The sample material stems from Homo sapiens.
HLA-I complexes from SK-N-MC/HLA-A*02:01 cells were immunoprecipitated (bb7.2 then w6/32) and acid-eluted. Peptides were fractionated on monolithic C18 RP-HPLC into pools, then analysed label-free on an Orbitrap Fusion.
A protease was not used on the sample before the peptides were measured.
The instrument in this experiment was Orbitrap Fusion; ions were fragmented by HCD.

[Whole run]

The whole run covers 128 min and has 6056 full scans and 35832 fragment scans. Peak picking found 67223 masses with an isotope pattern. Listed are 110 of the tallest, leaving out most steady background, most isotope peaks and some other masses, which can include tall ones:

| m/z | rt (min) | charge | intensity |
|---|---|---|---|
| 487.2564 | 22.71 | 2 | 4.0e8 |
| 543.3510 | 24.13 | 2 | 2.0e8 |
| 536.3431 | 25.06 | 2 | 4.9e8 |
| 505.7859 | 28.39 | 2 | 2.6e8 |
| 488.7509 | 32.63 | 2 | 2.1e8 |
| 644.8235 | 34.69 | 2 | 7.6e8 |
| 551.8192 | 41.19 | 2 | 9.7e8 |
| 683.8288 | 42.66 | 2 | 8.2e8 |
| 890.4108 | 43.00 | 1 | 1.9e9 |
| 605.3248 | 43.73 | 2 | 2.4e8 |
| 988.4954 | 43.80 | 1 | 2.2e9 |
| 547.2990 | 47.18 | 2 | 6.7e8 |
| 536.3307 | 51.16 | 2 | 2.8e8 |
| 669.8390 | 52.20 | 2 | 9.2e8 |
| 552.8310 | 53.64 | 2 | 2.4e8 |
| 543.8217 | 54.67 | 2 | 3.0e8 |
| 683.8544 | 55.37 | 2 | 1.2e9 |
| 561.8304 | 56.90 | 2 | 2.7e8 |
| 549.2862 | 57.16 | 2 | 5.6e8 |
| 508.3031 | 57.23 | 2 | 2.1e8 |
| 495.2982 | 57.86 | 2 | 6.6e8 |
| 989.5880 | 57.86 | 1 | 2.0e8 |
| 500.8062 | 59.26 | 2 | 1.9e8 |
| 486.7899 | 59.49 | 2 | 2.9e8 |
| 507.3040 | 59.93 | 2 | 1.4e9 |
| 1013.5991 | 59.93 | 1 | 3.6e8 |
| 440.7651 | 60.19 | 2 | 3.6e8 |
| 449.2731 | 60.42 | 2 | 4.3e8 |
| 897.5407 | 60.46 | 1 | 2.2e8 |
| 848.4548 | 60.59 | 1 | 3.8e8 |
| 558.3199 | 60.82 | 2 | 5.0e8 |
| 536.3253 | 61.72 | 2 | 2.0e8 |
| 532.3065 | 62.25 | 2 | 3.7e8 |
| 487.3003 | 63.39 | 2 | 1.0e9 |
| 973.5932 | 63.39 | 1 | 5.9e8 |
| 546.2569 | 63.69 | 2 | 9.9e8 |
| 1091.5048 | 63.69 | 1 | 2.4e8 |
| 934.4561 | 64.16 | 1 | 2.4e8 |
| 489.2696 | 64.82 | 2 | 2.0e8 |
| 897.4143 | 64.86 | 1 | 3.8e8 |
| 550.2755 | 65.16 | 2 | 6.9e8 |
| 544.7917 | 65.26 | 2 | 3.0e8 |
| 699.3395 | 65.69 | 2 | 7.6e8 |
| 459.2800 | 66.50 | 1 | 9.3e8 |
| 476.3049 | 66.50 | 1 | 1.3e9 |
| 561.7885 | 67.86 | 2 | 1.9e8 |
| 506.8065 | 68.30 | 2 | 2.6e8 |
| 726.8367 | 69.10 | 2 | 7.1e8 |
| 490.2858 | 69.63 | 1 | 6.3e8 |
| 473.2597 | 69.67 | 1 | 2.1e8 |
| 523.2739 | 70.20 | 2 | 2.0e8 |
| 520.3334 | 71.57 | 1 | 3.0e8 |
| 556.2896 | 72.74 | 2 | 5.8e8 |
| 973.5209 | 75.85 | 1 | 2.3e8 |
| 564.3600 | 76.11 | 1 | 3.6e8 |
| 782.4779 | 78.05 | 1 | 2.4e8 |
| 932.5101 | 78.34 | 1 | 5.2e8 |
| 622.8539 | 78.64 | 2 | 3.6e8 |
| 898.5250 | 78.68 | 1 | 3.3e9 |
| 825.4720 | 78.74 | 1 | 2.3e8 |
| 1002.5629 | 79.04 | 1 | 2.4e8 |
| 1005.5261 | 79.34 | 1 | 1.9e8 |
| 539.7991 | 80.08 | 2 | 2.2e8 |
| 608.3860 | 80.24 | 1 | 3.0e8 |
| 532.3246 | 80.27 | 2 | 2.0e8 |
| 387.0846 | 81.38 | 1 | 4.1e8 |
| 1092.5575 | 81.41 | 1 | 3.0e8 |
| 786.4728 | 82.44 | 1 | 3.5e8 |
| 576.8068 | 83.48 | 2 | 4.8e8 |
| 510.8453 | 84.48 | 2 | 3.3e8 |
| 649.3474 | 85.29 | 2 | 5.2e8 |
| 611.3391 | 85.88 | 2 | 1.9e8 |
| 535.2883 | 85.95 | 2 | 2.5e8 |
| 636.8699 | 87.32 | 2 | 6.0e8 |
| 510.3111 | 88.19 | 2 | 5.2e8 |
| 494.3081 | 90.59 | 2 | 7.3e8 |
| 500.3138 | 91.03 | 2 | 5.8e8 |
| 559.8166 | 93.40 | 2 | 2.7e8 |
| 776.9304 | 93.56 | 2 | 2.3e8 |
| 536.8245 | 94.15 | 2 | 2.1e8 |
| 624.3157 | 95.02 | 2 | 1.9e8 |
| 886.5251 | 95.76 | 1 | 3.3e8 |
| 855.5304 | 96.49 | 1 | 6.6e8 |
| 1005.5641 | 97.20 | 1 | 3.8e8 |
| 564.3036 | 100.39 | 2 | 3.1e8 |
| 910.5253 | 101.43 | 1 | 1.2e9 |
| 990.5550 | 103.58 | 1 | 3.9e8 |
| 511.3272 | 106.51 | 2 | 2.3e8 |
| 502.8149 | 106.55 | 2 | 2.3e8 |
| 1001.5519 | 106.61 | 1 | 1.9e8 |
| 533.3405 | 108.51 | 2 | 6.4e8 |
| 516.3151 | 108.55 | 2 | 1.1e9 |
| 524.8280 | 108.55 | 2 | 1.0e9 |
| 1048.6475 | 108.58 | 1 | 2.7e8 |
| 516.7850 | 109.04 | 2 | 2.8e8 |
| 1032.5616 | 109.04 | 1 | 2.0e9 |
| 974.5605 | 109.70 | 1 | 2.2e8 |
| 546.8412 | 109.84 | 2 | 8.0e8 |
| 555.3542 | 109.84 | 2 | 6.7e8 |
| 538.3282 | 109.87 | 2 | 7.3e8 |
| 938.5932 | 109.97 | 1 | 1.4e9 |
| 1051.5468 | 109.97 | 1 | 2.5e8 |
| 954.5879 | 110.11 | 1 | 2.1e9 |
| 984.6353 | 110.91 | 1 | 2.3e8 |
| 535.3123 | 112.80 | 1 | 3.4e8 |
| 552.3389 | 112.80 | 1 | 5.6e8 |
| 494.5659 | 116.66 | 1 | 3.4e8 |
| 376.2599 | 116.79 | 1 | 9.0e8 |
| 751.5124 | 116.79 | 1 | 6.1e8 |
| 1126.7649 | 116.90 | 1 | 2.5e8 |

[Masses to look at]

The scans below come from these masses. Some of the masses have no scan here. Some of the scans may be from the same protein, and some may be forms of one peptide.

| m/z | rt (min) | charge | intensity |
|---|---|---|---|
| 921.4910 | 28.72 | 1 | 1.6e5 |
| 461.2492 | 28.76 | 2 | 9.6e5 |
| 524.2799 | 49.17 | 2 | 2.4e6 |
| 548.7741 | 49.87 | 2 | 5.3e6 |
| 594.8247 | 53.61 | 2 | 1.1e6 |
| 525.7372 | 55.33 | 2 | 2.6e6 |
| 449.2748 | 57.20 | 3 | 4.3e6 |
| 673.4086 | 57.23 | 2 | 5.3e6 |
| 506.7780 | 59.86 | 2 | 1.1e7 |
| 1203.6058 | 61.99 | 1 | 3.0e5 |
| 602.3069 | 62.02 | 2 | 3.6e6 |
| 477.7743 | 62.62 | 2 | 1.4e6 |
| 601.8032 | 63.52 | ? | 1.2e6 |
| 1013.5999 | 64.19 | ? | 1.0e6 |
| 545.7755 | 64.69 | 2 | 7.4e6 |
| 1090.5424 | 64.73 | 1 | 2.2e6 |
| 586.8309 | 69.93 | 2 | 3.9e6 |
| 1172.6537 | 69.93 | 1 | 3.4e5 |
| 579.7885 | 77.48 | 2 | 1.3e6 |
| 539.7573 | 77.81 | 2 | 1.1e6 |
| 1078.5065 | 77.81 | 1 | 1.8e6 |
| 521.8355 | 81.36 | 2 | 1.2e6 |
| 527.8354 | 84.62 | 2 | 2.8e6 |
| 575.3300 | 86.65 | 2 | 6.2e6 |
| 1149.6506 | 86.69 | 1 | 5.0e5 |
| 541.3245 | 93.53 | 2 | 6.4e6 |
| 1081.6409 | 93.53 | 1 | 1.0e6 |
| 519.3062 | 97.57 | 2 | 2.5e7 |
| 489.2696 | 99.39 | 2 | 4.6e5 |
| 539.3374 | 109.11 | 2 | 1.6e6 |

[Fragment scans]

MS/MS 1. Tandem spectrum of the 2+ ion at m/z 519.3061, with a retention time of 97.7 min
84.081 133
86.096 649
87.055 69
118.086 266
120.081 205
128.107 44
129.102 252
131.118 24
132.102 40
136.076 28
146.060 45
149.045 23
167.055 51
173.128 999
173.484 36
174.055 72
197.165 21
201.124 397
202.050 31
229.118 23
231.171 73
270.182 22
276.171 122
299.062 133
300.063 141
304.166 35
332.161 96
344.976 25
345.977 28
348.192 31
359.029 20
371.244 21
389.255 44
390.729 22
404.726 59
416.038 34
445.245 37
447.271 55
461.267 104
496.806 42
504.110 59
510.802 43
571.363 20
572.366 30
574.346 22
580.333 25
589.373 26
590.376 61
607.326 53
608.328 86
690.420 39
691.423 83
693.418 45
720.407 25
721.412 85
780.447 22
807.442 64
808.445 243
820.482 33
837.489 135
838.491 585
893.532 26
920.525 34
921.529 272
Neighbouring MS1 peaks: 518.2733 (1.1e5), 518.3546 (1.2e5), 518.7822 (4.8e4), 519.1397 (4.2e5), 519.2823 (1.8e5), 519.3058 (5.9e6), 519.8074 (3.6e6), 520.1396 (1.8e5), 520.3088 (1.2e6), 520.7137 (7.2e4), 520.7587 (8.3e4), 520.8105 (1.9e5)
Best hit: no confident match

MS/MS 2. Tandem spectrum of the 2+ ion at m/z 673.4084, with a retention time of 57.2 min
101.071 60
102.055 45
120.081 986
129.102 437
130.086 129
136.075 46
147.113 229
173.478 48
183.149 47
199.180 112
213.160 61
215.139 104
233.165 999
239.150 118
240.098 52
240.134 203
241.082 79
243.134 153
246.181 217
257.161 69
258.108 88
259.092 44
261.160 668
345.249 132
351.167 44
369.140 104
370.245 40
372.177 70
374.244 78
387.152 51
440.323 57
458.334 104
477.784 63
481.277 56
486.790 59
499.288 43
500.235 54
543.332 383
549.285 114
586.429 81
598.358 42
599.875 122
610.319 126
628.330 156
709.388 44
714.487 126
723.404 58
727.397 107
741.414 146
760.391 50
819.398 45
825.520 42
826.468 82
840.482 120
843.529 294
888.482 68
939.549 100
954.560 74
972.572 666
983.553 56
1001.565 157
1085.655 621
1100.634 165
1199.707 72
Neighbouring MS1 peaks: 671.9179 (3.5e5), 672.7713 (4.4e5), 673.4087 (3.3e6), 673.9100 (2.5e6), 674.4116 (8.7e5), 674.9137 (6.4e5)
Best hit: FLIEEQKIVVK
Confidence: 0.99
Runners-up: none found
Source protein: Large ribosomal subunit protein eL34 (RPL34, P49207)
Fragment ions: 233.165: a2, 120.081: Imm-F, 261.160: b2, 972.572: y8, 1085.655: y9, 129.102: y1-H2O, 543.332: y9++, 843.529: y7, 147.113: y1, 246.181: y2, 1100.634: b9, 1001.565: b8, 243.134: internal IE, 345.249: y3, 130.086: y1-NH3, 714.487: y6, 599.875: y10++, 215.139: internal IE-CO, 369.140: internal EEQ-H2O, 458.334: y4, 258.108: internal EQ, 586.429: y5, 241.082: internal EE-H2O, 374.244: b3, 954.560: y8-H2O, 1199.707: b10, 372.177: internal IEE, 257.161: internal QK, 888.482: b7, 477.784: y8-H2O++, 213.160: internal IV, 101.071: Imm-Q, 486.790: y8++, 440.323: y4-H2O, 983.553: b8-H2O, 500.235: internal IEEQ, 240.098: internal EQ-H2O, 387.152: internal EEQ, 760.391: b6, 102.055: Imm-E, 259.092: internal EE, 499.288: internal EQKI, 825.520: y7-H2O, 370.245: internal QKI

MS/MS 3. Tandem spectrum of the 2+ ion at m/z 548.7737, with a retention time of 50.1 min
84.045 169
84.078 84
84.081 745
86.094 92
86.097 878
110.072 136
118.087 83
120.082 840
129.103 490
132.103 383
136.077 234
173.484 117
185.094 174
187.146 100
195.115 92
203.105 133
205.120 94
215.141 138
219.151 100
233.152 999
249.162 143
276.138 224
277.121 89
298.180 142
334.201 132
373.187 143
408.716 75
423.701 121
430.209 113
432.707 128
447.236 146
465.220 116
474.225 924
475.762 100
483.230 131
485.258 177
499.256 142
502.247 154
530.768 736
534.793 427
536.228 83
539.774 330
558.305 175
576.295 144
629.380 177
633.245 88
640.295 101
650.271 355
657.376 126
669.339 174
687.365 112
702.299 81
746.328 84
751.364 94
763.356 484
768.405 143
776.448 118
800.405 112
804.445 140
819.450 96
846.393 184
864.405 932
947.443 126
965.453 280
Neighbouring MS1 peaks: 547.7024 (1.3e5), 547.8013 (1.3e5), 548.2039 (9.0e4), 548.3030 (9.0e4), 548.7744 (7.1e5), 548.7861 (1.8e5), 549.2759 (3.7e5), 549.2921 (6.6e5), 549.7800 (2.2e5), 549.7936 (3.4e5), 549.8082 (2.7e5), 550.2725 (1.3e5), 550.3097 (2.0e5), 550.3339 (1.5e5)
Best hit: KM(ox)MENLTTL
Confidence: 0.70
Runners-up: KMM(ox)ENLTTL 0.25
Source protein: Leucine-rich repeat-containing protein 40 (LRRC40, Q9H9A6)
Fragment ions (first sequence): 233.152: y2, 864.405: b7, 474.225: b8-H2O++, 86.097: Imm-L/I, 84.081: Imm-K-NH3, 763.356: b6, 132.103: y1, 650.271: b5, 539.774: precursor-H2O++, 965.453: b8, 276.138: b2, 846.393: b7-H2O, 185.094: internal TT-H2O, 84.045: Imm-E-H2O, 215.141: y2-H2O, 203.105: internal TT, 334.201: y3, 483.230: b8++, 432.707: b7++, 947.443: b8-H2O, 423.701: b7-H2O++, 800.405: b7-CH4SO, 633.245: b5-NH3, 746.328: b6-NH3, 536.228: b4
Probable co-eluting peptide: RTDGKVFQF, charge 2, m/z 549.29; its peaks: 373.187: b3, 430.209: b4, 558.305: b5, 657.376: b6, 804.445: b7

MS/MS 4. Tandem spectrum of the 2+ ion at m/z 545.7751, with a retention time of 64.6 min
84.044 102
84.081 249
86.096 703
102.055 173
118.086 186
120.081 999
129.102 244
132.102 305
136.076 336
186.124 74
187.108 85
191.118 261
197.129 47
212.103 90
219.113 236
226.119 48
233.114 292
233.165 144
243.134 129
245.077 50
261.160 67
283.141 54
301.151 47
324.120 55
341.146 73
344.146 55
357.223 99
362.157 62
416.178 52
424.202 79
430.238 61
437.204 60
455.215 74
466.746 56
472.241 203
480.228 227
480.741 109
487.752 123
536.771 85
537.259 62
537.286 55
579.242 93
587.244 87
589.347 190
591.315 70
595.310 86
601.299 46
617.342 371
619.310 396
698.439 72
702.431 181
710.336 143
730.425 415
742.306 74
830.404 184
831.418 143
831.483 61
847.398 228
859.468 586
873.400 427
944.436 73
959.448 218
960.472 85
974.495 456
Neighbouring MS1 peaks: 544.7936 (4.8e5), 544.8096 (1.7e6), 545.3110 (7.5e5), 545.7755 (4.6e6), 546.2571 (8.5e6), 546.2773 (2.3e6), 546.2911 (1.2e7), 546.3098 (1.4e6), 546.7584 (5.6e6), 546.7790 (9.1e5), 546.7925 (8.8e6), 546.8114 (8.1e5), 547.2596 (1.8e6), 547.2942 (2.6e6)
Best hit: KIDDFPNEL
Confidence: 0.98
Runners-up: none found
Source protein: Lymphoid-specific helicase (HELLS, Q9NRZ9)
Fragment ions: 120.081: Imm-F, 86.096: Imm-L/I, 619.310: b5, 132.102: y1, 84.081: Imm-K-NH3, 480.228: b8++, 959.448: b8, 472.241: b4, 830.404: b7, 102.055: Imm-E, 243.134: y2-H2O, 84.044: Imm-E-H2O, 536.771: precursor-H2O++, 455.215: b4-NH3, 341.146: internal PNE, 944.436: y8-H2O, 591.315: a5, 537.259: precursor-NH3++, 344.146: internal IDD, 301.151: b5-H2O++, 601.299: b5-H2O
Probable co-eluting peptide: RLSPYLEDV, charge 2, m/z 546.29; its peaks: 118.086: y1, 233.114: y2, 357.223: b3, 362.157: y3, 617.342: b5, 730.425: b6, 859.468: b7, 974.495: b8

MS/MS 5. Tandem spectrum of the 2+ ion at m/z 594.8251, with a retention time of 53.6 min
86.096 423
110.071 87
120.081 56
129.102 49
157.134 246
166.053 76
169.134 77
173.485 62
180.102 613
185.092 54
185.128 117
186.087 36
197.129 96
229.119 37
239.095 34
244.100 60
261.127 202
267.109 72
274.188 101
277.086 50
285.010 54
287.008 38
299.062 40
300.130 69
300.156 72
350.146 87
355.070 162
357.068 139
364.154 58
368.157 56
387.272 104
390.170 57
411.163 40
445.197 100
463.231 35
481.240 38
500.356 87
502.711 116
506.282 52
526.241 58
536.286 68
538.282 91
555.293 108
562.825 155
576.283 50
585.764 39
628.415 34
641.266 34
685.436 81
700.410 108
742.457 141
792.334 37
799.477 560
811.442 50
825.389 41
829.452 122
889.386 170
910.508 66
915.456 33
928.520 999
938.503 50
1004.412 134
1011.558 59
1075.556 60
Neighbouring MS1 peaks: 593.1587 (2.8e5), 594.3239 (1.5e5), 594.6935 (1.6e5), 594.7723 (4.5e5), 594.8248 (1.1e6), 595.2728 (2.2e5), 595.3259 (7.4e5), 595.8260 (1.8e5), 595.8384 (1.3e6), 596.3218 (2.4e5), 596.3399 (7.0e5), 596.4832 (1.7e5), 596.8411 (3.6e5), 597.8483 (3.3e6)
Best hit: IM(ox)EGGGQILRV
Confidence: 0.99
Runners-up: none found
Source protein: RNA 3'-terminal phosphate cyclase (RTCA, O00442)
Fragment ions: 928.520: y9, 799.477: y8, 86.096: Imm-L/I, 261.127: b2, 562.825: precursor-CH4SO++, 742.457: y7, 387.272: y3, 274.188: y2, 197.129: b2-CH4SO, 538.282: y10++, 500.356: y4, 685.436: y6, 300.130: internal GGGQ, 536.286: b10++, 910.508: y9-H2O, 1075.556: y10, 1011.558: y10-CH4SO, 390.170: b3, 506.282: y10-CH4SO++, 277.086: internal M(ox)E, 186.087: internal GQ, 628.415: y5, 915.456: b9
Probable co-eluting peptide: AIDPFGHSPTM(ox), charge 2, m/z 594.77; its peaks: 166.053: y1, 185.128: b2, 300.156: b3, 364.154: y3, 792.334: y7, 825.389: b8, 889.386: y8, 1004.412: y9

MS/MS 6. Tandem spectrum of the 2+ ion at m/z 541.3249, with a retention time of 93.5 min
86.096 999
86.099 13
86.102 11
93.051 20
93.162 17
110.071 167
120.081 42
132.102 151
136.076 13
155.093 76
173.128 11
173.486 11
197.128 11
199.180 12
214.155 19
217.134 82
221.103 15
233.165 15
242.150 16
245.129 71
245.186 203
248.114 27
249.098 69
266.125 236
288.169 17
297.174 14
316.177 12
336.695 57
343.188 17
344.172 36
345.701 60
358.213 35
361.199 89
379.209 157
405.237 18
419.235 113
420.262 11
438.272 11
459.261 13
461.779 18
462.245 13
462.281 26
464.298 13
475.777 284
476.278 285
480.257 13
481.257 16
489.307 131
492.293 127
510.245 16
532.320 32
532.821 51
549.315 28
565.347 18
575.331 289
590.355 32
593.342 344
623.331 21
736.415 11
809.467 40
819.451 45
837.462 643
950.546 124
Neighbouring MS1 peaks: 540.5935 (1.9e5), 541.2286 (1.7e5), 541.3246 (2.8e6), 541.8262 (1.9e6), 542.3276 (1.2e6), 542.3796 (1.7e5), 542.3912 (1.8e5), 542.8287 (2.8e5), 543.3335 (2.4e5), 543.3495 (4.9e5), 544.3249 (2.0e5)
Best hit: HQILTPFLL
Confidence: 0.99
Runners-up: none found
Source protein: Lymphoid-specific helicase (HELLS, Q9NRZ9)
Fragment ions: 86.096: Imm-L/I, 837.462: b7, 593.342: b5, 575.331: b5-H2O, 476.278: b8++ iso1, 475.777: b8++, 266.125: b2, 245.186: y2, 110.071: Imm-H, 379.209: b3, 132.102: y1, 489.307: y4, 492.293: b4, 950.546: b8, 419.235: b7++, 361.199: b3-H2O, 217.134: internal PF-CO, 245.129: internal PF, 249.098: b2-NH3, 345.701: b6++, 336.695: b6-H2O++, 819.451: b7-H2O, 120.081: Imm-F, 809.467: a7, 358.213: internal PFL, 590.355: y5, 532.320: precursor-H2O++, 248.114: b2-H2O, 214.155: internal QI-CO, 565.347: a5, 288.169: b5-H2O++, 242.150: internal QI, 297.174: b5++, 459.261: internal LTPF, 464.298: a4

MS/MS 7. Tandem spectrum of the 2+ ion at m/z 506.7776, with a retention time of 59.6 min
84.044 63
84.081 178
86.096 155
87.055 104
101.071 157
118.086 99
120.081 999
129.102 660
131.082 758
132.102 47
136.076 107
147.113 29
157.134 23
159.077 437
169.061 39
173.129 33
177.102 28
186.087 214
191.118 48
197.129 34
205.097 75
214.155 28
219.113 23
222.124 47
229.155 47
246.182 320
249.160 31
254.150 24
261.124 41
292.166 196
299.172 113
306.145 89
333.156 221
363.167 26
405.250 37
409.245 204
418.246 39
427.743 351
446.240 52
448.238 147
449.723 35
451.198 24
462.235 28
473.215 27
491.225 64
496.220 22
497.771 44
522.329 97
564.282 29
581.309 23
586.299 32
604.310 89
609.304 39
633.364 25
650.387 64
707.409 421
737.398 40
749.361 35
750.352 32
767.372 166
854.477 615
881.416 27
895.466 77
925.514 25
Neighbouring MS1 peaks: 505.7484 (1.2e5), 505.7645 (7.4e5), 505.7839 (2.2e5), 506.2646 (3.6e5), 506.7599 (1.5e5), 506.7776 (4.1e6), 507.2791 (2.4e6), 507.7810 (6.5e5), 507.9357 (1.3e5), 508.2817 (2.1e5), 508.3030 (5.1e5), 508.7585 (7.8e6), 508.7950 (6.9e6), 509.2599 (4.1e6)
Best hit: SAFGQIYKV
Confidence: 0.99
Runners-up: none found
Source protein: Spermatid perinuclear RNA-binding protein (STRBP, Q96SI9)
Fragment ions: 120.081: Imm-F, 131.082: a2, 854.477: y7, 159.077: b2, 707.409: y6, 427.743: y7++, 246.182: y2, 333.156: internal FGQ, 186.087: internal GQ, 409.245: y3, 292.166: internal YK, 84.081: Imm-K-NH3, 767.372: b7, 101.071: Imm-Q, 86.096: Imm-L/I, 448.238: b8++, 299.172: internal GQI, 136.076: Imm-Y, 118.086: y1, 522.329: y4, 306.145: b3, 604.310: b6, 895.466: b8, 205.097: internal FG, 491.225: b5, 650.387: y5, 84.044: Imm-Q-NH3, 446.240: internal FGQI, 191.118: internal AF-CO, 229.155: y2-NH3, 497.771: precursor-H2O++, 405.250: internal IYK, 749.361: b7-H2O, 586.299: b6-H2O, 750.352: b7-NH3, 177.102: internal FG-CO, 462.235: internal GQIY, 473.215: b5-H2O, 363.167: b4, 925.514: y8, 633.364: y5-NH3, 219.113: internal AF

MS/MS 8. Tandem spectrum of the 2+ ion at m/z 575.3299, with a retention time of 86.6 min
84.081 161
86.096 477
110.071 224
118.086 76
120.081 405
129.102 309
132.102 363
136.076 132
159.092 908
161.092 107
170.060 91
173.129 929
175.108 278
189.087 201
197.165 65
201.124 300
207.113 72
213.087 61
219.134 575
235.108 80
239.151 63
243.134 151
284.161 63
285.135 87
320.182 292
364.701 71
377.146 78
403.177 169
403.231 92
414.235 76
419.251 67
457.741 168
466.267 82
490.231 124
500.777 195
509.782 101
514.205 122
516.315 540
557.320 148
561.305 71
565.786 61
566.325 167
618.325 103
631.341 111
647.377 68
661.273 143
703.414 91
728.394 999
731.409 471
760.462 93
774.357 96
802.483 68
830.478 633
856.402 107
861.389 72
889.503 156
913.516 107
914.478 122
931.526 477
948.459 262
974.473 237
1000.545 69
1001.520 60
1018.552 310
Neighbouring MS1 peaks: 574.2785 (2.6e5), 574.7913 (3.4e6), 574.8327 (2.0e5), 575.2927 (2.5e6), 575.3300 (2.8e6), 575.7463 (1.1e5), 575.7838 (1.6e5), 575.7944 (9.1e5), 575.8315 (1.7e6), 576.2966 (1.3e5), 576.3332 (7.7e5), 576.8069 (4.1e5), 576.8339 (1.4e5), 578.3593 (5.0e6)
Best hit: KIGDFGLVTSL
Confidence: 0.99
Runners-up: none found
Source protein: Interferon-induced, double-stranded RNA-activated protein kinase (EIF2AK2, P19525)
Fragment ions: 830.478: b8, 219.134: y2, 931.526: b9, 86.096: Imm-L/I, 731.409: b7, 120.081: Imm-F, 132.102: y1, 1018.552: b10, 201.124: y2-H2O, 320.182: y3, 500.777: b10-H2O++, 566.325: precursor-H2O++, 84.081: Imm-K-NH3, 913.516: b9-H2O, 618.325: b6, 509.782: b10++, 703.414: a7, 466.267: b9++, 377.146: internal GDFG, 414.235: b4, 561.305: b5, 1000.545: b10-H2O, 802.483: a8, 419.251: y4

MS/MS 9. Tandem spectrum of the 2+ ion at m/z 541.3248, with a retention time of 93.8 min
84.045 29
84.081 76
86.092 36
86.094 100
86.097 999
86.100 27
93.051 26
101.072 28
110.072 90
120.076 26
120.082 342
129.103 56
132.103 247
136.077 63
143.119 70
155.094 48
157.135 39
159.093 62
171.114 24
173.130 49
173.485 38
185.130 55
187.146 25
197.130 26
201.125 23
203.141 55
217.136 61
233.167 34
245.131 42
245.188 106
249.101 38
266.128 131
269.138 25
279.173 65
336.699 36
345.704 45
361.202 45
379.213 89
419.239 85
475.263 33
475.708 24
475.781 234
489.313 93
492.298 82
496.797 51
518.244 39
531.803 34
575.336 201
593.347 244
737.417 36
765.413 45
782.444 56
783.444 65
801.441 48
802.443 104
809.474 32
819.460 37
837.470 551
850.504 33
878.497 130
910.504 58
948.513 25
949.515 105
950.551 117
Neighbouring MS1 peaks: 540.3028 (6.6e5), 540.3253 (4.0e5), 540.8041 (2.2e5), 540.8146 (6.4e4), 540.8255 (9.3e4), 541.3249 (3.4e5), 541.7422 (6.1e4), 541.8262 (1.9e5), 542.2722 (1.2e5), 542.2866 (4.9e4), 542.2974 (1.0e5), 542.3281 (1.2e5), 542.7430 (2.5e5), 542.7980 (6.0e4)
The same precursor as scan 6 and at about the same time. Recurring here: that scan's b6++, b7, b7++, b8, b8++, y1, y2 and y4.
Best hit: HQILTPFLL
Confidence: 0.99
Runners-up: none found
Source protein: Lymphoid-specific helicase (HELLS, Q9NRZ9)
Fragment ions: 86.097: Imm-L/I, 837.470: b7, 120.082: Imm-F, 132.103: y1, 593.347: b5, 475.781: b8++, 575.336: b5-H2O, 266.128: b2, 950.551: b8, 245.188: y2, 489.313: y4, 110.072: Imm-H, 379.213: b3, 419.239: b7++, 492.298: b4, 217.136: internal PF-CO, 345.704: b6++, 361.202: b3-H2O, 245.131: internal PF, 249.101: b2-NH3, 819.460: b7-H2O, 336.699: b6-H2O++, 809.474: a7, 84.045: Imm-Q-NH3, 101.072: Imm-Q

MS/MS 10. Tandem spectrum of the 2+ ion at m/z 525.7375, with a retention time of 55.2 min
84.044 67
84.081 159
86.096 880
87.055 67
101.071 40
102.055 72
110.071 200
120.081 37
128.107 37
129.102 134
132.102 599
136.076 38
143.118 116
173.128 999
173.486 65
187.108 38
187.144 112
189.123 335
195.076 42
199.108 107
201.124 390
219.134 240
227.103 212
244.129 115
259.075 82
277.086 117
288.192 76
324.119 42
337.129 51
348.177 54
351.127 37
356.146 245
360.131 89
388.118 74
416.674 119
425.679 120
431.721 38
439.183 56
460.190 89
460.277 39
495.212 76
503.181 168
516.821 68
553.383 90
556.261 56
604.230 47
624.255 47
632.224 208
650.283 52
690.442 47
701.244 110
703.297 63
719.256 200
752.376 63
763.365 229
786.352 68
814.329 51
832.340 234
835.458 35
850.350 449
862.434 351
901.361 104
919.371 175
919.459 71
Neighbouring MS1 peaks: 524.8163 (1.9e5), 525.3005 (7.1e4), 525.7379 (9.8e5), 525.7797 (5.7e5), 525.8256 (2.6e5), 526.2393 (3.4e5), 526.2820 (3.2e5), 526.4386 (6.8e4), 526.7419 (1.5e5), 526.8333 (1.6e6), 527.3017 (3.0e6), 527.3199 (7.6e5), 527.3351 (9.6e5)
Best hit: SLPEEM(ox)ESL
Confidence: 0.99
Runners-up: none found
Source protein: Leucine-rich repeat-containing protein 40 (LRRC40, Q9H9A6)
Fragment ions: 173.128: a2, 86.096: Imm-L/I, 132.102: y1, 850.350: y7, 201.124: b2, 356.146: internal PEE, 219.134: y2, 832.340: b7, 227.103: internal PE, 632.224: internal PEEM(ox)E, 719.256: internal PEEM(ox)ES, 919.371: b8, 503.181: internal PEEM(ox), 277.086: internal EM(ox), 199.108: internal PE-CO, 901.361: b8-H2O, 259.075: internal EM(ox)-H2O, 495.212: y4, 102.055: Imm-E, 786.352: y7-CH4SO, 84.044: Imm-E-H2O, 703.297: b6, 556.261: b5, 348.177: y3, 814.329: b7-H2O, 624.255: y5

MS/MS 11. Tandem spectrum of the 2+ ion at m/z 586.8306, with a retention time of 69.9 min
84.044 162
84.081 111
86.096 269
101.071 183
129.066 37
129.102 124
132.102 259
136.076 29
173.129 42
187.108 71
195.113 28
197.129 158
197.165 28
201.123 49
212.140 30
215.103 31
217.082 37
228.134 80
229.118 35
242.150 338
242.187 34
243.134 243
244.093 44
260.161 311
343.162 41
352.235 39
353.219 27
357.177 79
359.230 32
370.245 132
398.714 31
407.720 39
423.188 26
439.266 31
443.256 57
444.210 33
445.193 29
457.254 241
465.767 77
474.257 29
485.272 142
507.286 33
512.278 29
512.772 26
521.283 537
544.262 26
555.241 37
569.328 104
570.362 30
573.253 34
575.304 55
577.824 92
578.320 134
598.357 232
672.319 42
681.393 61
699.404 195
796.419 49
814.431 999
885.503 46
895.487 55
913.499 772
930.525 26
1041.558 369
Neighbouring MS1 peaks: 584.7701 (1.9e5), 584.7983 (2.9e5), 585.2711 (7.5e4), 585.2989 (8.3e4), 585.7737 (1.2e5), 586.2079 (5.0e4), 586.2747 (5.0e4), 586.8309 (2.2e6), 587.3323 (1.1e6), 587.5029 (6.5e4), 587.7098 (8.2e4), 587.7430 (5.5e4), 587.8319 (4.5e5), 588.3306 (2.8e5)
Best hit: KLQDLTDVQI
Confidence: 0.99
Runners-up: none found
Source protein: SLAIN motif-containing protein 1 (SLAIN1, Q8ND83)
Fragment ions: 814.431: b7, 913.499: b8, 521.283: b9++, 1041.558: b9, 242.150: y2-H2O, 260.161: y2, 86.096: Imm-L/I, 132.102: y1, 243.134: y2-NH3, 457.254: b8++, 598.357: b5, 699.404: b6, 101.071: Imm-Q, 84.044: Imm-Q-NH3, 485.272: b4, 578.320: precursor-NH3++, 370.245: b3, 84.081: Imm-K-NH3, 577.824: precursor-H2O++, 228.134: internal VQ, 357.177: internal LQD, 187.108: internal DV-CO, 681.393: b6-H2O, 895.487: b8-H2O, 575.304: y5, 201.123: internal DL-CO, 796.419: b7-H2O, 885.503: a8, 244.093: internal QD, 343.162: internal DVQ, 352.235: b3-H2O, 407.720: b7++, 217.082: internal TD, 229.118: internal DL, 242.187: b2, 444.210: internal TDVQ, 359.230: y3, 215.103: internal DV, 398.714: b7-H2O++, 570.362: a5, 474.257: y4, 445.193: internal DLTD, 512.278: b9-H2O++, 353.219: b3-NH3, 512.772: b9-NH3++

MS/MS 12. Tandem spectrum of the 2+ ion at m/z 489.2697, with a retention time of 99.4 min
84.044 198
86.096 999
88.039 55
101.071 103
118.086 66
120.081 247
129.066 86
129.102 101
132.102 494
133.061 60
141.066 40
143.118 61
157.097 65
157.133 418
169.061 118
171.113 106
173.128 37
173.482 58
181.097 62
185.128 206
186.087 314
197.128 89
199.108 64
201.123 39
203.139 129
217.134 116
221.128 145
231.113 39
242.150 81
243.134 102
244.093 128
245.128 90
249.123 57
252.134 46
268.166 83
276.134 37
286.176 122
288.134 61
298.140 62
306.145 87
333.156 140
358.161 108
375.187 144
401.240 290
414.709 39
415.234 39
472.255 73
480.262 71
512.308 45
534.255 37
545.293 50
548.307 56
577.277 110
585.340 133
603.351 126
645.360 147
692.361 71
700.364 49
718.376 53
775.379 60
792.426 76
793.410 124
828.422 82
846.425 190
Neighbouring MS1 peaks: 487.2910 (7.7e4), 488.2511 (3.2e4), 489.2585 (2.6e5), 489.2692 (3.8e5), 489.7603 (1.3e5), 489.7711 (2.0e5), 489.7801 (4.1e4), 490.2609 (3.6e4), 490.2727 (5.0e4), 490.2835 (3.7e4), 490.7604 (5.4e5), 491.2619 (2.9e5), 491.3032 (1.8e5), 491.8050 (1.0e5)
Best hit: ALTFGLDQI
Confidence: 0.60
Runners-up: ALTFGLDQL 0.40
Source protein: Cohesin subunit SA-1 (STAG1, Q8WVM7) (or a close relative)
Fragment ions (first sequence): 86.096: Imm-L/I, 132.102: y1, 157.133: a2, 120.081: Imm-F, 185.128: b2, 84.044: Imm-Q-NH3, 221.128: internal TF-CO, 375.187: y3, 585.340: b6-H2O, 244.093: internal DQ, 603.351: b6, 793.410: y7, 286.176: b3, 358.161: y3-NH3, 171.113: internal GL, 101.071: Imm-Q, 243.134: y2-NH3, 306.145: internal TFG, 268.166: b3-H2O, 828.422: b8-H2O, 242.150: y2-H2O, 472.255: b5-H2O, 480.262: precursor-H2O++, 692.361: y6, 288.134: internal TFG-H2O, 143.118: internal GL-CO, 249.123: internal TF, 88.039: Imm-D, 718.376: b7, 545.293: y5, 700.364: b7-H2O, 231.113: internal TF-H2O, 415.234: b4-H2O
Probable co-eluting peptide: GQFPFPTAL, charge 2, m/z 489.26; its peaks: 186.087: b2, 203.139: y2, 333.156: b3, 401.240: y4, 548.307: y5, 577.277: b5, 645.360: y6, 775.379: b7, 792.426: y7

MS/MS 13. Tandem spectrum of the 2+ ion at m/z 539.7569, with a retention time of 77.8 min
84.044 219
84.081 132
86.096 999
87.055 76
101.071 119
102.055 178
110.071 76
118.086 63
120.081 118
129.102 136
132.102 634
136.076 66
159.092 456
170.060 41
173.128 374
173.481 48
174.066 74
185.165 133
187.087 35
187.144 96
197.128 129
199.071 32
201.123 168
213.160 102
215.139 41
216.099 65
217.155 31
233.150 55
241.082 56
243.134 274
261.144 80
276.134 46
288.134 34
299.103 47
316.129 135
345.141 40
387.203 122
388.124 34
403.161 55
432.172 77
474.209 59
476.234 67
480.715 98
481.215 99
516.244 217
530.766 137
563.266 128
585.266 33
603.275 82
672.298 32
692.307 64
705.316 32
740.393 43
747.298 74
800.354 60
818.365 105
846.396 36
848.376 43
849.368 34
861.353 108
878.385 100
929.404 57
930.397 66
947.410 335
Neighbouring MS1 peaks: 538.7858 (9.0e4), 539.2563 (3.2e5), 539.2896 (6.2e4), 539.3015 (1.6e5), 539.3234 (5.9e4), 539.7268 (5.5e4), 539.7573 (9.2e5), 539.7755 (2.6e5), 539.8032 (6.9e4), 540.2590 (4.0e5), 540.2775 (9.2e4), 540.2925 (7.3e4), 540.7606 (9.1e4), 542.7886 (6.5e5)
Best hit: SLWESSQEL
Confidence: 0.99
Runners-up: none found
Source protein: Cohesin subunit SA-1 (STAG1, Q8WVM7)
Fragment ions: 86.096: Imm-L/I, 132.102: y1, 159.092: Imm-W, 173.128: a2, 947.410: b8, 243.134: y2-H2O, 84.044: Imm-E-H2O, 516.244: b4, 102.055: Imm-E, 201.123: b2, 316.129: internal WE, 563.266: y5, 387.203: b3, 101.071: Imm-Q, 861.353: y7-NH3, 818.365: b7, 878.385: y7, 603.275: b5, 261.144: y2, 432.172: internal ESSQ, 476.234: y4, 216.099: internal SQ, 692.307: y6, 800.354: b7-H2O, 929.404: b8-H2O, 403.161: internal WES, 345.141: internal SQE, 288.134: internal WE-CO, 585.266: b5-H2O, 672.298: b6-H2O

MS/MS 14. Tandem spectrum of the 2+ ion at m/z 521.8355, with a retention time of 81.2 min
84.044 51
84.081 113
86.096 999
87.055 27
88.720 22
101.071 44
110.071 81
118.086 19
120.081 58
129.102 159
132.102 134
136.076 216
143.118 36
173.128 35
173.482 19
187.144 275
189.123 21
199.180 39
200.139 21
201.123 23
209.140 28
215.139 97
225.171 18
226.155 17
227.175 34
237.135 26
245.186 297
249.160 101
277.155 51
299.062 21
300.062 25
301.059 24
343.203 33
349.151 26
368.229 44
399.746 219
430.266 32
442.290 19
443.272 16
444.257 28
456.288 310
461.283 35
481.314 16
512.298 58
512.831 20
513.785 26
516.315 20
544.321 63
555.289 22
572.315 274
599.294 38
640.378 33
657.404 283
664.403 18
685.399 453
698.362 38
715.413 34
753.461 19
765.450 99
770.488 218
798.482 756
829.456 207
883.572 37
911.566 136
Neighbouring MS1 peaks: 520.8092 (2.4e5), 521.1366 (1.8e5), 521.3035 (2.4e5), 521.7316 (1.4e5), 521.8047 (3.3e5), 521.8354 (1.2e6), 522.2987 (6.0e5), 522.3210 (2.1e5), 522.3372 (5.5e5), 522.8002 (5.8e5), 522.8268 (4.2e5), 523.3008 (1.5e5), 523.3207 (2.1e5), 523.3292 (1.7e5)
Best hit: unidentified
Part of the spectrum fits: RLSSQLILL, charge 2, m/z 521.84; its peaks: 132.102: y1, 245.186: y2, 444.257: b4, 572.315: b5, 685.399: b6, 798.482: b7, 911.566: b8

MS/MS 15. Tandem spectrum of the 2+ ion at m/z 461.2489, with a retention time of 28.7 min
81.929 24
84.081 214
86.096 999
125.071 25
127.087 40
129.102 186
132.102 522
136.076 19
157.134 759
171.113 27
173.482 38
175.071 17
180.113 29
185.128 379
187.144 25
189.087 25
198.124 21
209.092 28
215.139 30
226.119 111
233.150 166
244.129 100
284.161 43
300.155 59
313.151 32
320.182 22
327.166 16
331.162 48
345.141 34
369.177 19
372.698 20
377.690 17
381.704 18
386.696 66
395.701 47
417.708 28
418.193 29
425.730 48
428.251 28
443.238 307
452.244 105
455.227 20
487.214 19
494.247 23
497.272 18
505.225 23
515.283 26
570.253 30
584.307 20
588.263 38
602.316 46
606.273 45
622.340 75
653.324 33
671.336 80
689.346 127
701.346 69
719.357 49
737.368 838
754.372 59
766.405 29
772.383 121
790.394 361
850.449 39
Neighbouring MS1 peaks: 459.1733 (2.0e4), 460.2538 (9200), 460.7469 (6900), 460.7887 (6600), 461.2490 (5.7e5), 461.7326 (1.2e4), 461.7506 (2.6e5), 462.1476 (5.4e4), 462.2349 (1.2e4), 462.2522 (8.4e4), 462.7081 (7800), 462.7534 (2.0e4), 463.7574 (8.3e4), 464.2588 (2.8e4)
Best hit: ALDKSSSTL
Confidence: 0.99
Runners-up: none found
Source protein: Autophagy-related protein 2 homolog B (ATG2B, Q96BY7)
Fragment ions: 86.096: Imm-L/I, 737.368: y7, 157.134: a2, 132.102: y1, 185.128: b2, 790.394: b8, 84.081: Imm-K-NH3, 233.150: y2, 689.346: b7, 772.383: b8-H2O, 452.244: precursor-H2O++, 244.129: internal DK, 671.336: b7-H2O, 622.340: y6, 386.696: b8-H2O++, 300.155: b3, 719.357: y7-H2O, 331.162: internal DKS, 425.730: y8++, 395.701: b8++, 602.316: b6, 850.449: y8, 313.151: internal DKS-H2O, 215.139: y2-H2O, 418.193: internal DKSS, 428.251: b4, 515.283: b5, 189.087: internal ST, 494.247: y5, 320.182: y3, 584.307: b6-H2O, 497.272: b5-H2O, 175.071: internal SS

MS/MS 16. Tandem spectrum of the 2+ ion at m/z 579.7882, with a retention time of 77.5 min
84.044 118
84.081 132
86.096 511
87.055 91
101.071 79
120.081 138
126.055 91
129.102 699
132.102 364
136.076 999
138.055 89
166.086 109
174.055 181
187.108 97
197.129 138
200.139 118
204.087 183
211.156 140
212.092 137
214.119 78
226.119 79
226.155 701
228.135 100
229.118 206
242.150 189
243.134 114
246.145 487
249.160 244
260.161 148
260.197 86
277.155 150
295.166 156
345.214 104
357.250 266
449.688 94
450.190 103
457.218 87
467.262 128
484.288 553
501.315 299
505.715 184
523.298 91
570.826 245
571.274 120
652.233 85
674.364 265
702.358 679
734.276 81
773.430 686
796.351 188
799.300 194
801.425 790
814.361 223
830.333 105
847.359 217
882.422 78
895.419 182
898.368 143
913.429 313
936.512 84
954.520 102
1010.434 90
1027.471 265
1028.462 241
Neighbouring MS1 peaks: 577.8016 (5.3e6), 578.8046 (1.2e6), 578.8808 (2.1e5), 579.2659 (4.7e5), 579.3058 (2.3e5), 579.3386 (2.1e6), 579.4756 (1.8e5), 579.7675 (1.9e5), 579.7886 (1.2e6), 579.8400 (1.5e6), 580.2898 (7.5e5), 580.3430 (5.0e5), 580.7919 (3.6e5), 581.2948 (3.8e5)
Best hit: YLTESGYVNL
Confidence: 0.60
Runners-up: YLTYEGSVNL 0.25
Source protein: 5'-3' exoribonuclease 2 (XRN2, Q9H0D6), if the peptide is right
Fragment ions (first sequence): 136.076: Imm-Y, 86.096: Imm-L/I, 246.145: y2, 132.102: y1, 913.429: b8, 1027.471: b9, 249.160: a2, 814.361: b7, 229.118: y2-NH3, 796.351: b7-H2O, 895.419: b8-H2O, 277.155: b2, 571.274: precursor-NH3++, 84.044: Imm-E-H2O, 345.214: y3, 228.135: y2-H2O, 87.055: Imm-N, 882.422: y8

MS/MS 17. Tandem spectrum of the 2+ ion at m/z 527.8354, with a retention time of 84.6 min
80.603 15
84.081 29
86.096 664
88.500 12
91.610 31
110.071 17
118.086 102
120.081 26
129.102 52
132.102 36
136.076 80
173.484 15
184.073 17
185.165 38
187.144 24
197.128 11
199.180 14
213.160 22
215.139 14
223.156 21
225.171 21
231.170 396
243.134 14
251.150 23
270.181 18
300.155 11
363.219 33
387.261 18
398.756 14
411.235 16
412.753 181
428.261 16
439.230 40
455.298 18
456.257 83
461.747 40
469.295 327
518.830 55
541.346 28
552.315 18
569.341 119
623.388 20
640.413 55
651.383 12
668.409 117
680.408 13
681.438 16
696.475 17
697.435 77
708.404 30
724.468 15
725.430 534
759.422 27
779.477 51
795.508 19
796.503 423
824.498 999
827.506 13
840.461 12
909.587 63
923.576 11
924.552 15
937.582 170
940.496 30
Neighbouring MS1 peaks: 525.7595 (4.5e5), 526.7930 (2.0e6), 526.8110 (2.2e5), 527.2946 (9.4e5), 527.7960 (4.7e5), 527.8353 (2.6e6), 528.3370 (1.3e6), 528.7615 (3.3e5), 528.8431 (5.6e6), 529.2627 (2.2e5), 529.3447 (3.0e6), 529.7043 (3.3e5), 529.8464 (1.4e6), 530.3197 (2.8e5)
Best hit: RIGELVGVLV
Confidence: 0.99
Runners-up: none found
Source protein: Unconventional myosin-Id (MYO1D, O94832)
Fragment ions: 824.498: b8, 86.096: Imm-L/I, 725.430: b7, 796.503: a8, 231.170: y2, 469.295: b9++, 412.753: b8++, 937.582: b9, 569.341: b5, 668.409: b6, 118.086: y1, 456.257: b4, 697.435: a7, 909.587: a9, 518.830: precursor-H2O++, 640.413: a6, 439.230: b4-NH3, 363.219: b7++, 708.404: b7-NH3, 541.346: a5, 213.160: y2-H2O, 270.181: internal LVG, 387.261: y4, 552.315: b5-NH3, 428.261: a4, 243.134: internal EL, 215.139: internal EL-CO, 651.383: b6-NH3, 300.155: internal IGE

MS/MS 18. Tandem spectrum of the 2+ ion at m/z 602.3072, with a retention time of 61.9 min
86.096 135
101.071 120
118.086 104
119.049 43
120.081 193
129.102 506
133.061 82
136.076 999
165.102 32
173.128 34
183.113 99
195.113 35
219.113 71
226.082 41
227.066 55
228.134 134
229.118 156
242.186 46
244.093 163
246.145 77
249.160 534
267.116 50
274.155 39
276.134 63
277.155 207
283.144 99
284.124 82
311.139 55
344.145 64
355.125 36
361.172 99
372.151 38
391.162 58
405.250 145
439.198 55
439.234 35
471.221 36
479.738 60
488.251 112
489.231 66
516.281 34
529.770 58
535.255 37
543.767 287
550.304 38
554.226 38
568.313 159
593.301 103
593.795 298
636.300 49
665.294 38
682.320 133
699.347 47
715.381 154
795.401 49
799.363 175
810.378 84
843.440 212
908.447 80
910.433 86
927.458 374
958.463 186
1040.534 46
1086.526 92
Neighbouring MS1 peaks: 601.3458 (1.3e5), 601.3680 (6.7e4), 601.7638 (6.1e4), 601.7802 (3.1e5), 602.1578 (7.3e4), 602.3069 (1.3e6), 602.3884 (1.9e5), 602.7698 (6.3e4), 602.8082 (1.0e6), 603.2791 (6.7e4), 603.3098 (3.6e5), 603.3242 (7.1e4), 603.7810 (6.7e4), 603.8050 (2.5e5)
Best hit: YLKYFQDQV
Confidence: 0.99
Runners-up: none found
Source protein: Apolipoprotein L2 (APOL2, Q9BQE5)
Fragment ions: 136.076: Imm-Y, 249.160: a2, 927.458: y7, 593.795: precursor-NH3++, 543.767: b8++, 843.440: b6, 277.155: b2, 120.081: Imm-F, 958.463: b7, 799.363: y6, 244.093: internal QD, 568.313: b4, 229.118: y2-NH3, 715.381: b5, 405.250: b3, 86.096: Imm-L/I, 228.134: y2-H2O, 101.071: Imm-Q, 118.086: y1, 593.301: precursor-H2O++, 283.144: internal YF-CO, 361.172: y3, 1086.526: b8, 910.433: y7-NH3, 246.145: y2, 489.231: y4, 344.145: y3-NH3, 276.134: internal FQ, 479.738: b7++, 391.162: internal FQD, 311.139: internal YF, 439.198: internal YFQ, 636.300: y5, 1040.534: y8, 242.186: internal LK, 372.151: internal QDQ, 550.304: b4-H2O, 554.226: internal YFQD, 535.255: b8-NH3++, 471.221: y4-H2O, 439.234: internal KYF

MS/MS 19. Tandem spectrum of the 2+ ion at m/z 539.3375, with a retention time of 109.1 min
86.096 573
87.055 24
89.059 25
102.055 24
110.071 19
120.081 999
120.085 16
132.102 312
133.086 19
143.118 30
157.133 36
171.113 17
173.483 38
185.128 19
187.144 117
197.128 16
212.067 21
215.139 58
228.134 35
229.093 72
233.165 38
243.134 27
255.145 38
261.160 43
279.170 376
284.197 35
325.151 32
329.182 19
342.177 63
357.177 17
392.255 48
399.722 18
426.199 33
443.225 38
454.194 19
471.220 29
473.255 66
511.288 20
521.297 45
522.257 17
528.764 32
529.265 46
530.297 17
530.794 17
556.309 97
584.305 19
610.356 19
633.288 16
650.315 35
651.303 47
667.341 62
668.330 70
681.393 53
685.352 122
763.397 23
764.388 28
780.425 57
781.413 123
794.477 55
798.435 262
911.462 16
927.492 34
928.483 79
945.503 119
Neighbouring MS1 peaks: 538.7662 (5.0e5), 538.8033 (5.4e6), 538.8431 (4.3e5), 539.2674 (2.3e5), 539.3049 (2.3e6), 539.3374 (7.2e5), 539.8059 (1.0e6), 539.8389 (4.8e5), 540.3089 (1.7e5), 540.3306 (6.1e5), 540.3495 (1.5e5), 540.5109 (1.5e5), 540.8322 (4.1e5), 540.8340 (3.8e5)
Best hit: GLILAELLHV
Confidence: 0.80
Runners-up: none found
Source protein: Interferon-induced, double-stranded RNA-activated protein kinase (EIF2AK2, P19525), if the peptide is right
Fragment ions: 86.096: Imm-L/I, 794.477: y7, 681.393: y6, 255.145: y2, 284.197: b3, 143.118: a2, 102.055: Imm-E, 610.356: y5, 110.071: Imm-H, 171.113: b2
Probable co-eluting peptide: TLNNLEIFL, charge 2, m/z 538.80; its peaks: 132.102: y1, 215.139: b2, 279.170: y2, 329.182: b3, 392.255: y3, 443.225: b4, 521.297: y4, 556.309: b5, 685.352: b6, 798.435: b7, 945.503: b8

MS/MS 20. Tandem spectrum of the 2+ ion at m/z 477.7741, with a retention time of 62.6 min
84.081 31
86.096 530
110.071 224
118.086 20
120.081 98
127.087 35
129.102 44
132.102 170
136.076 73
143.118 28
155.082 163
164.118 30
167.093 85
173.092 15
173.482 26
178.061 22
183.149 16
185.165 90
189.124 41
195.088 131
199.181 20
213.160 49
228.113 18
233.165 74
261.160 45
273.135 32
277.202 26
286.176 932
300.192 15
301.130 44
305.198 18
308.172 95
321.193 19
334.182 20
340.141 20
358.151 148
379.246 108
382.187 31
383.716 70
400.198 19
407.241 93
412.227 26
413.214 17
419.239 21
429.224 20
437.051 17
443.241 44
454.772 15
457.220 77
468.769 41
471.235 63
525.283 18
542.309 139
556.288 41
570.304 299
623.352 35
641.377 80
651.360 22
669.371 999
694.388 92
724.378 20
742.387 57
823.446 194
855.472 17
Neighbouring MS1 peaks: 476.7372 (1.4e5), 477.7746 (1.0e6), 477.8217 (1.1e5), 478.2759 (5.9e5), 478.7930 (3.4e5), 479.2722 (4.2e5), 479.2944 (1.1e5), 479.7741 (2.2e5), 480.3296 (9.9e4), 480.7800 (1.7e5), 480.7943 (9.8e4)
Best hit: VLGHYVPGI
Confidence: 0.99
Runners-up: none found
Source protein: Reticulophagy regulator 2 (RETREG2, Q8NC44)
Fragment ions: 669.371: b6, 286.176: y3, 86.096: Imm-L/I, 570.304: b5, 110.071: Imm-H, 823.446: b8, 132.102: y1, 155.082: internal PG, 358.151: internal GHY, 542.309: a5, 195.088: internal GH, 379.246: a4, 308.172: internal LGH, 407.241: b4, 185.165: a2, 167.093: internal GH-CO, 641.377: a6, 457.220: internal GHYV, 136.076: Imm-Y, 383.716: b7++, 471.235: internal LGHY, 742.387: y7, 213.160: b2, 301.130: internal HY, 468.769: precursor-H2O++, 189.124: y2, 127.087: internal PG-CO, 273.135: internal HY-CO, 412.227: b8++, 651.360: b6-H2O, 400.198: internal HYV, 855.472: y8

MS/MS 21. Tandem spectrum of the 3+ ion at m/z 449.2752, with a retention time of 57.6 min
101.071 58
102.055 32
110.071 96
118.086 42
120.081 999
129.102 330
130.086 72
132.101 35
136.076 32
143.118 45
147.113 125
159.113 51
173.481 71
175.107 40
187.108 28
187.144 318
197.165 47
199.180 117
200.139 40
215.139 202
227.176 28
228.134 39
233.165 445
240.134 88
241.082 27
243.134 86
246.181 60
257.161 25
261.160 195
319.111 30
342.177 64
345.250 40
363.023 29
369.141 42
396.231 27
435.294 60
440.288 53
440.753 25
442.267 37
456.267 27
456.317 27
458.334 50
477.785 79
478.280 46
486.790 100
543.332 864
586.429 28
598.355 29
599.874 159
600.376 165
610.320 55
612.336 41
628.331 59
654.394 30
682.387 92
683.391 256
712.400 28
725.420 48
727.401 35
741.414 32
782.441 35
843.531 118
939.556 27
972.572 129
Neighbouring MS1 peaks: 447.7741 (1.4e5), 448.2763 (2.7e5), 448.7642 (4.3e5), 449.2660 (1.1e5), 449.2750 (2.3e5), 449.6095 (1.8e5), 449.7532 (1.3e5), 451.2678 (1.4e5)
The same neutral mass as scan 2, in a different charge state and at about the same time. The peaks in common include scan 2's y3, y4, y5, y7, y8, y8++, y9++ and y10++.
Best hit: FLIEEQKIVVK
Confidence: 0.99
Runners-up: none found
Source protein: Large ribosomal subunit protein eL34 (RPL34, P49207)
Fragment ions: 120.081: Imm-F, 543.332: y9++, 233.165: a2, 129.102: y1-H2O, 215.139: internal IE-CO, 261.160: b2, 600.376: y10++ iso1, 599.874: y10++, 972.572: y8, 147.113: y1, 843.531: y7, 199.180: internal LI-CO, 486.790: y8++, 243.134: internal IE, 477.785: y8-H2O++, 130.086: y1-NH3, 246.181: y2, 101.071: Imm-Q, 458.334: y4, 478.280: y8-NH3++, 345.250: y3, 102.055: Imm-E, 227.176: internal LI, 586.429: y5, 257.161: internal QK

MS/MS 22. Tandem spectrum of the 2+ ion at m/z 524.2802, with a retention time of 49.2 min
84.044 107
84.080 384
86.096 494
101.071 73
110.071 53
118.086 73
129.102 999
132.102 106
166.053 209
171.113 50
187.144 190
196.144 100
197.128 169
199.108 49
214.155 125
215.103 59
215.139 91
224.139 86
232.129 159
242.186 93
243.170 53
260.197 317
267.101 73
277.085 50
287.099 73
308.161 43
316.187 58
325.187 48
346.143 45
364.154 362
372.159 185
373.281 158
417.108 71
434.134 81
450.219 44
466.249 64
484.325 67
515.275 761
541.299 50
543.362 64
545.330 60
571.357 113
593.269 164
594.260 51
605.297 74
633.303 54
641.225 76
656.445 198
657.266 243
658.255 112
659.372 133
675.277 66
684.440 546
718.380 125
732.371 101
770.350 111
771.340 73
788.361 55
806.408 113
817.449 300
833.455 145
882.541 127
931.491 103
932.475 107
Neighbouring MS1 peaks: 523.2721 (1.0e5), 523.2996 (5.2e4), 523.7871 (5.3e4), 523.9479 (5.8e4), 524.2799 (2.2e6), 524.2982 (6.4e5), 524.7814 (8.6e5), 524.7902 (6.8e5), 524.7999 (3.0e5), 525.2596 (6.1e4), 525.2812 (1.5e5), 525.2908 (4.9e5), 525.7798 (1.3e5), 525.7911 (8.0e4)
Best hit: QLNCSELKL
Confidence: 0.98
Runners-up: none found
Source protein: Autophagy-related protein 2 homolog B (ATG2B, Q96BY7) (or a close relative)
Fragment ions: 515.275: precursor-H2O++, 86.096: Imm-L/I, 84.080: Imm-K-NH3, 260.197: y2, 657.266: b6-H2O, 373.281: y3, 214.155: a2, 806.408: y7, 658.255: b6-NH3, 770.350: b7-H2O, 84.044: Imm-E-H2O, 132.102: y1, 242.186: y2-H2O, 224.139: b2-H2O, 434.134: internal NCSE, 771.340: b7-NH3, 101.071: a1, 675.277: b6, 788.361: b7, 243.170: y2-NH3, 450.219: b8-NH3++
Probable co-eluting peptide: TLIRSIPTM(ox), charge 2, m/z 524.30; its peaks: 166.053: y1, 215.139: b2, 267.101: y2, 364.154: y3, 484.325: b4, 571.357: b5, 684.440: b6, 833.455: y7, 882.541: b8

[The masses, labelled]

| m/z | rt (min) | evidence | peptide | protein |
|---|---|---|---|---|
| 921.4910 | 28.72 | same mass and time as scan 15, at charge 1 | ALDKSSSTL | ATG2B |
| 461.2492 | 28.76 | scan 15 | ALDKSSSTL | ATG2B |
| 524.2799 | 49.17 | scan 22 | QLNCSELKL | ATG2B (or a close relative) |
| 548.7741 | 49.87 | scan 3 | KM(ox)MENLTTL (site uncertain) | LRRC40 |
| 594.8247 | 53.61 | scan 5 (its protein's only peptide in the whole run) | IM(ox)EGGGQILRV | RTCA (rests on one peptide) |
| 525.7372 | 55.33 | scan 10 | SLPEEM(ox)ESL | LRRC40 |
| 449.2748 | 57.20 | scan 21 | FLIEEQKIVVK | RPL34 |
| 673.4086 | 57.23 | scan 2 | FLIEEQKIVVK | RPL34 |
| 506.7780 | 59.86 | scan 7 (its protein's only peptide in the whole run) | SAFGQIYKV | STRBP (rests on one peptide) |
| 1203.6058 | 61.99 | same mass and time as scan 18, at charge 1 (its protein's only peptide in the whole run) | YLKYFQDQV | APOL2 (rests on one peptide) |
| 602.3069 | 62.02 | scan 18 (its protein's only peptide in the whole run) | YLKYFQDQV | APOL2 (rests on one peptide) |
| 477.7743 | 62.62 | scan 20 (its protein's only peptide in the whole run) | VLGHYVPGI | RETREG2 (rests on one peptide) |
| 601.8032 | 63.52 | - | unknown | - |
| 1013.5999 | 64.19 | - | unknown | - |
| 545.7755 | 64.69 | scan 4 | KIDDFPNEL | HELLS |
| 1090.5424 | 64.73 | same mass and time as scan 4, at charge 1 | KIDDFPNEL | HELLS |
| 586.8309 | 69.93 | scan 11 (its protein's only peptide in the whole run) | KLQDLTDVQI | SLAIN1 (rests on one peptide) |
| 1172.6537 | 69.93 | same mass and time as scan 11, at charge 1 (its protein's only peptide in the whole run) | KLQDLTDVQI | SLAIN1 (rests on one peptide) |
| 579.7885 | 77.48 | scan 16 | YLTESGYVNL (uncertain) | XRN2, if the peptide is right |
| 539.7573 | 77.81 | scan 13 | SLWESSQEL | STAG1 |
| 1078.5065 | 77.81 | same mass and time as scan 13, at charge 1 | SLWESSQEL | STAG1 |
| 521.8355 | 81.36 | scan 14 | unknown | - |
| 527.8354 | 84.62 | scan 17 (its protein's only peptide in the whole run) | RIGELVGVLV | MYO1D (rests on one peptide) |
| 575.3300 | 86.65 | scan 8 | KIGDFGLVTSL | EIF2AK2 |
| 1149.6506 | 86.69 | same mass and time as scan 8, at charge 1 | KIGDFGLVTSL | EIF2AK2 |
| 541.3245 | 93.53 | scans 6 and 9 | HQILTPFLL | HELLS |
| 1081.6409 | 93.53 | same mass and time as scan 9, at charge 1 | HQILTPFLL | HELLS |
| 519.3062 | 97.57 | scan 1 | unknown | - |
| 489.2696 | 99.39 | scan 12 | ALTFGLDQI (I or L uncertain) | STAG1 (or a close relative) |
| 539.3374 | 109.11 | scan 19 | GLILAELLHV (uncertain) | EIF2AK2, if the peptide is right |

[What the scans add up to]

- Scans 3 and 10: 2 peptides of Leucine-rich repeat-containing protein 40 (LRRC40, Q9H9A6). These scans cover residues 486-494 and 539-547 of its 602 residues.
- Scans 4, 6 and 9: 2 peptides of Lymphoid-specific helicase (HELLS, Q9NRZ9). These scans cover residues 441-449 and 520-528 of its 838 residues.
- Scans 12 and 13: 2 peptides of Cohesin subunit SA-1 (STAG1, Q8WVM7). These scans cover residues 487-495 and 960-968 of its 1258 residues. 1 of the peptides could also come from a close relative.
- Scans 15 and 22: 2 peptides of Autophagy-related protein 2 homolog B (ATG2B, Q96BY7). These scans cover residues 1272-1280 and 1844-1852 of its 2078 residues. 1 of the peptides could also come from a close relative.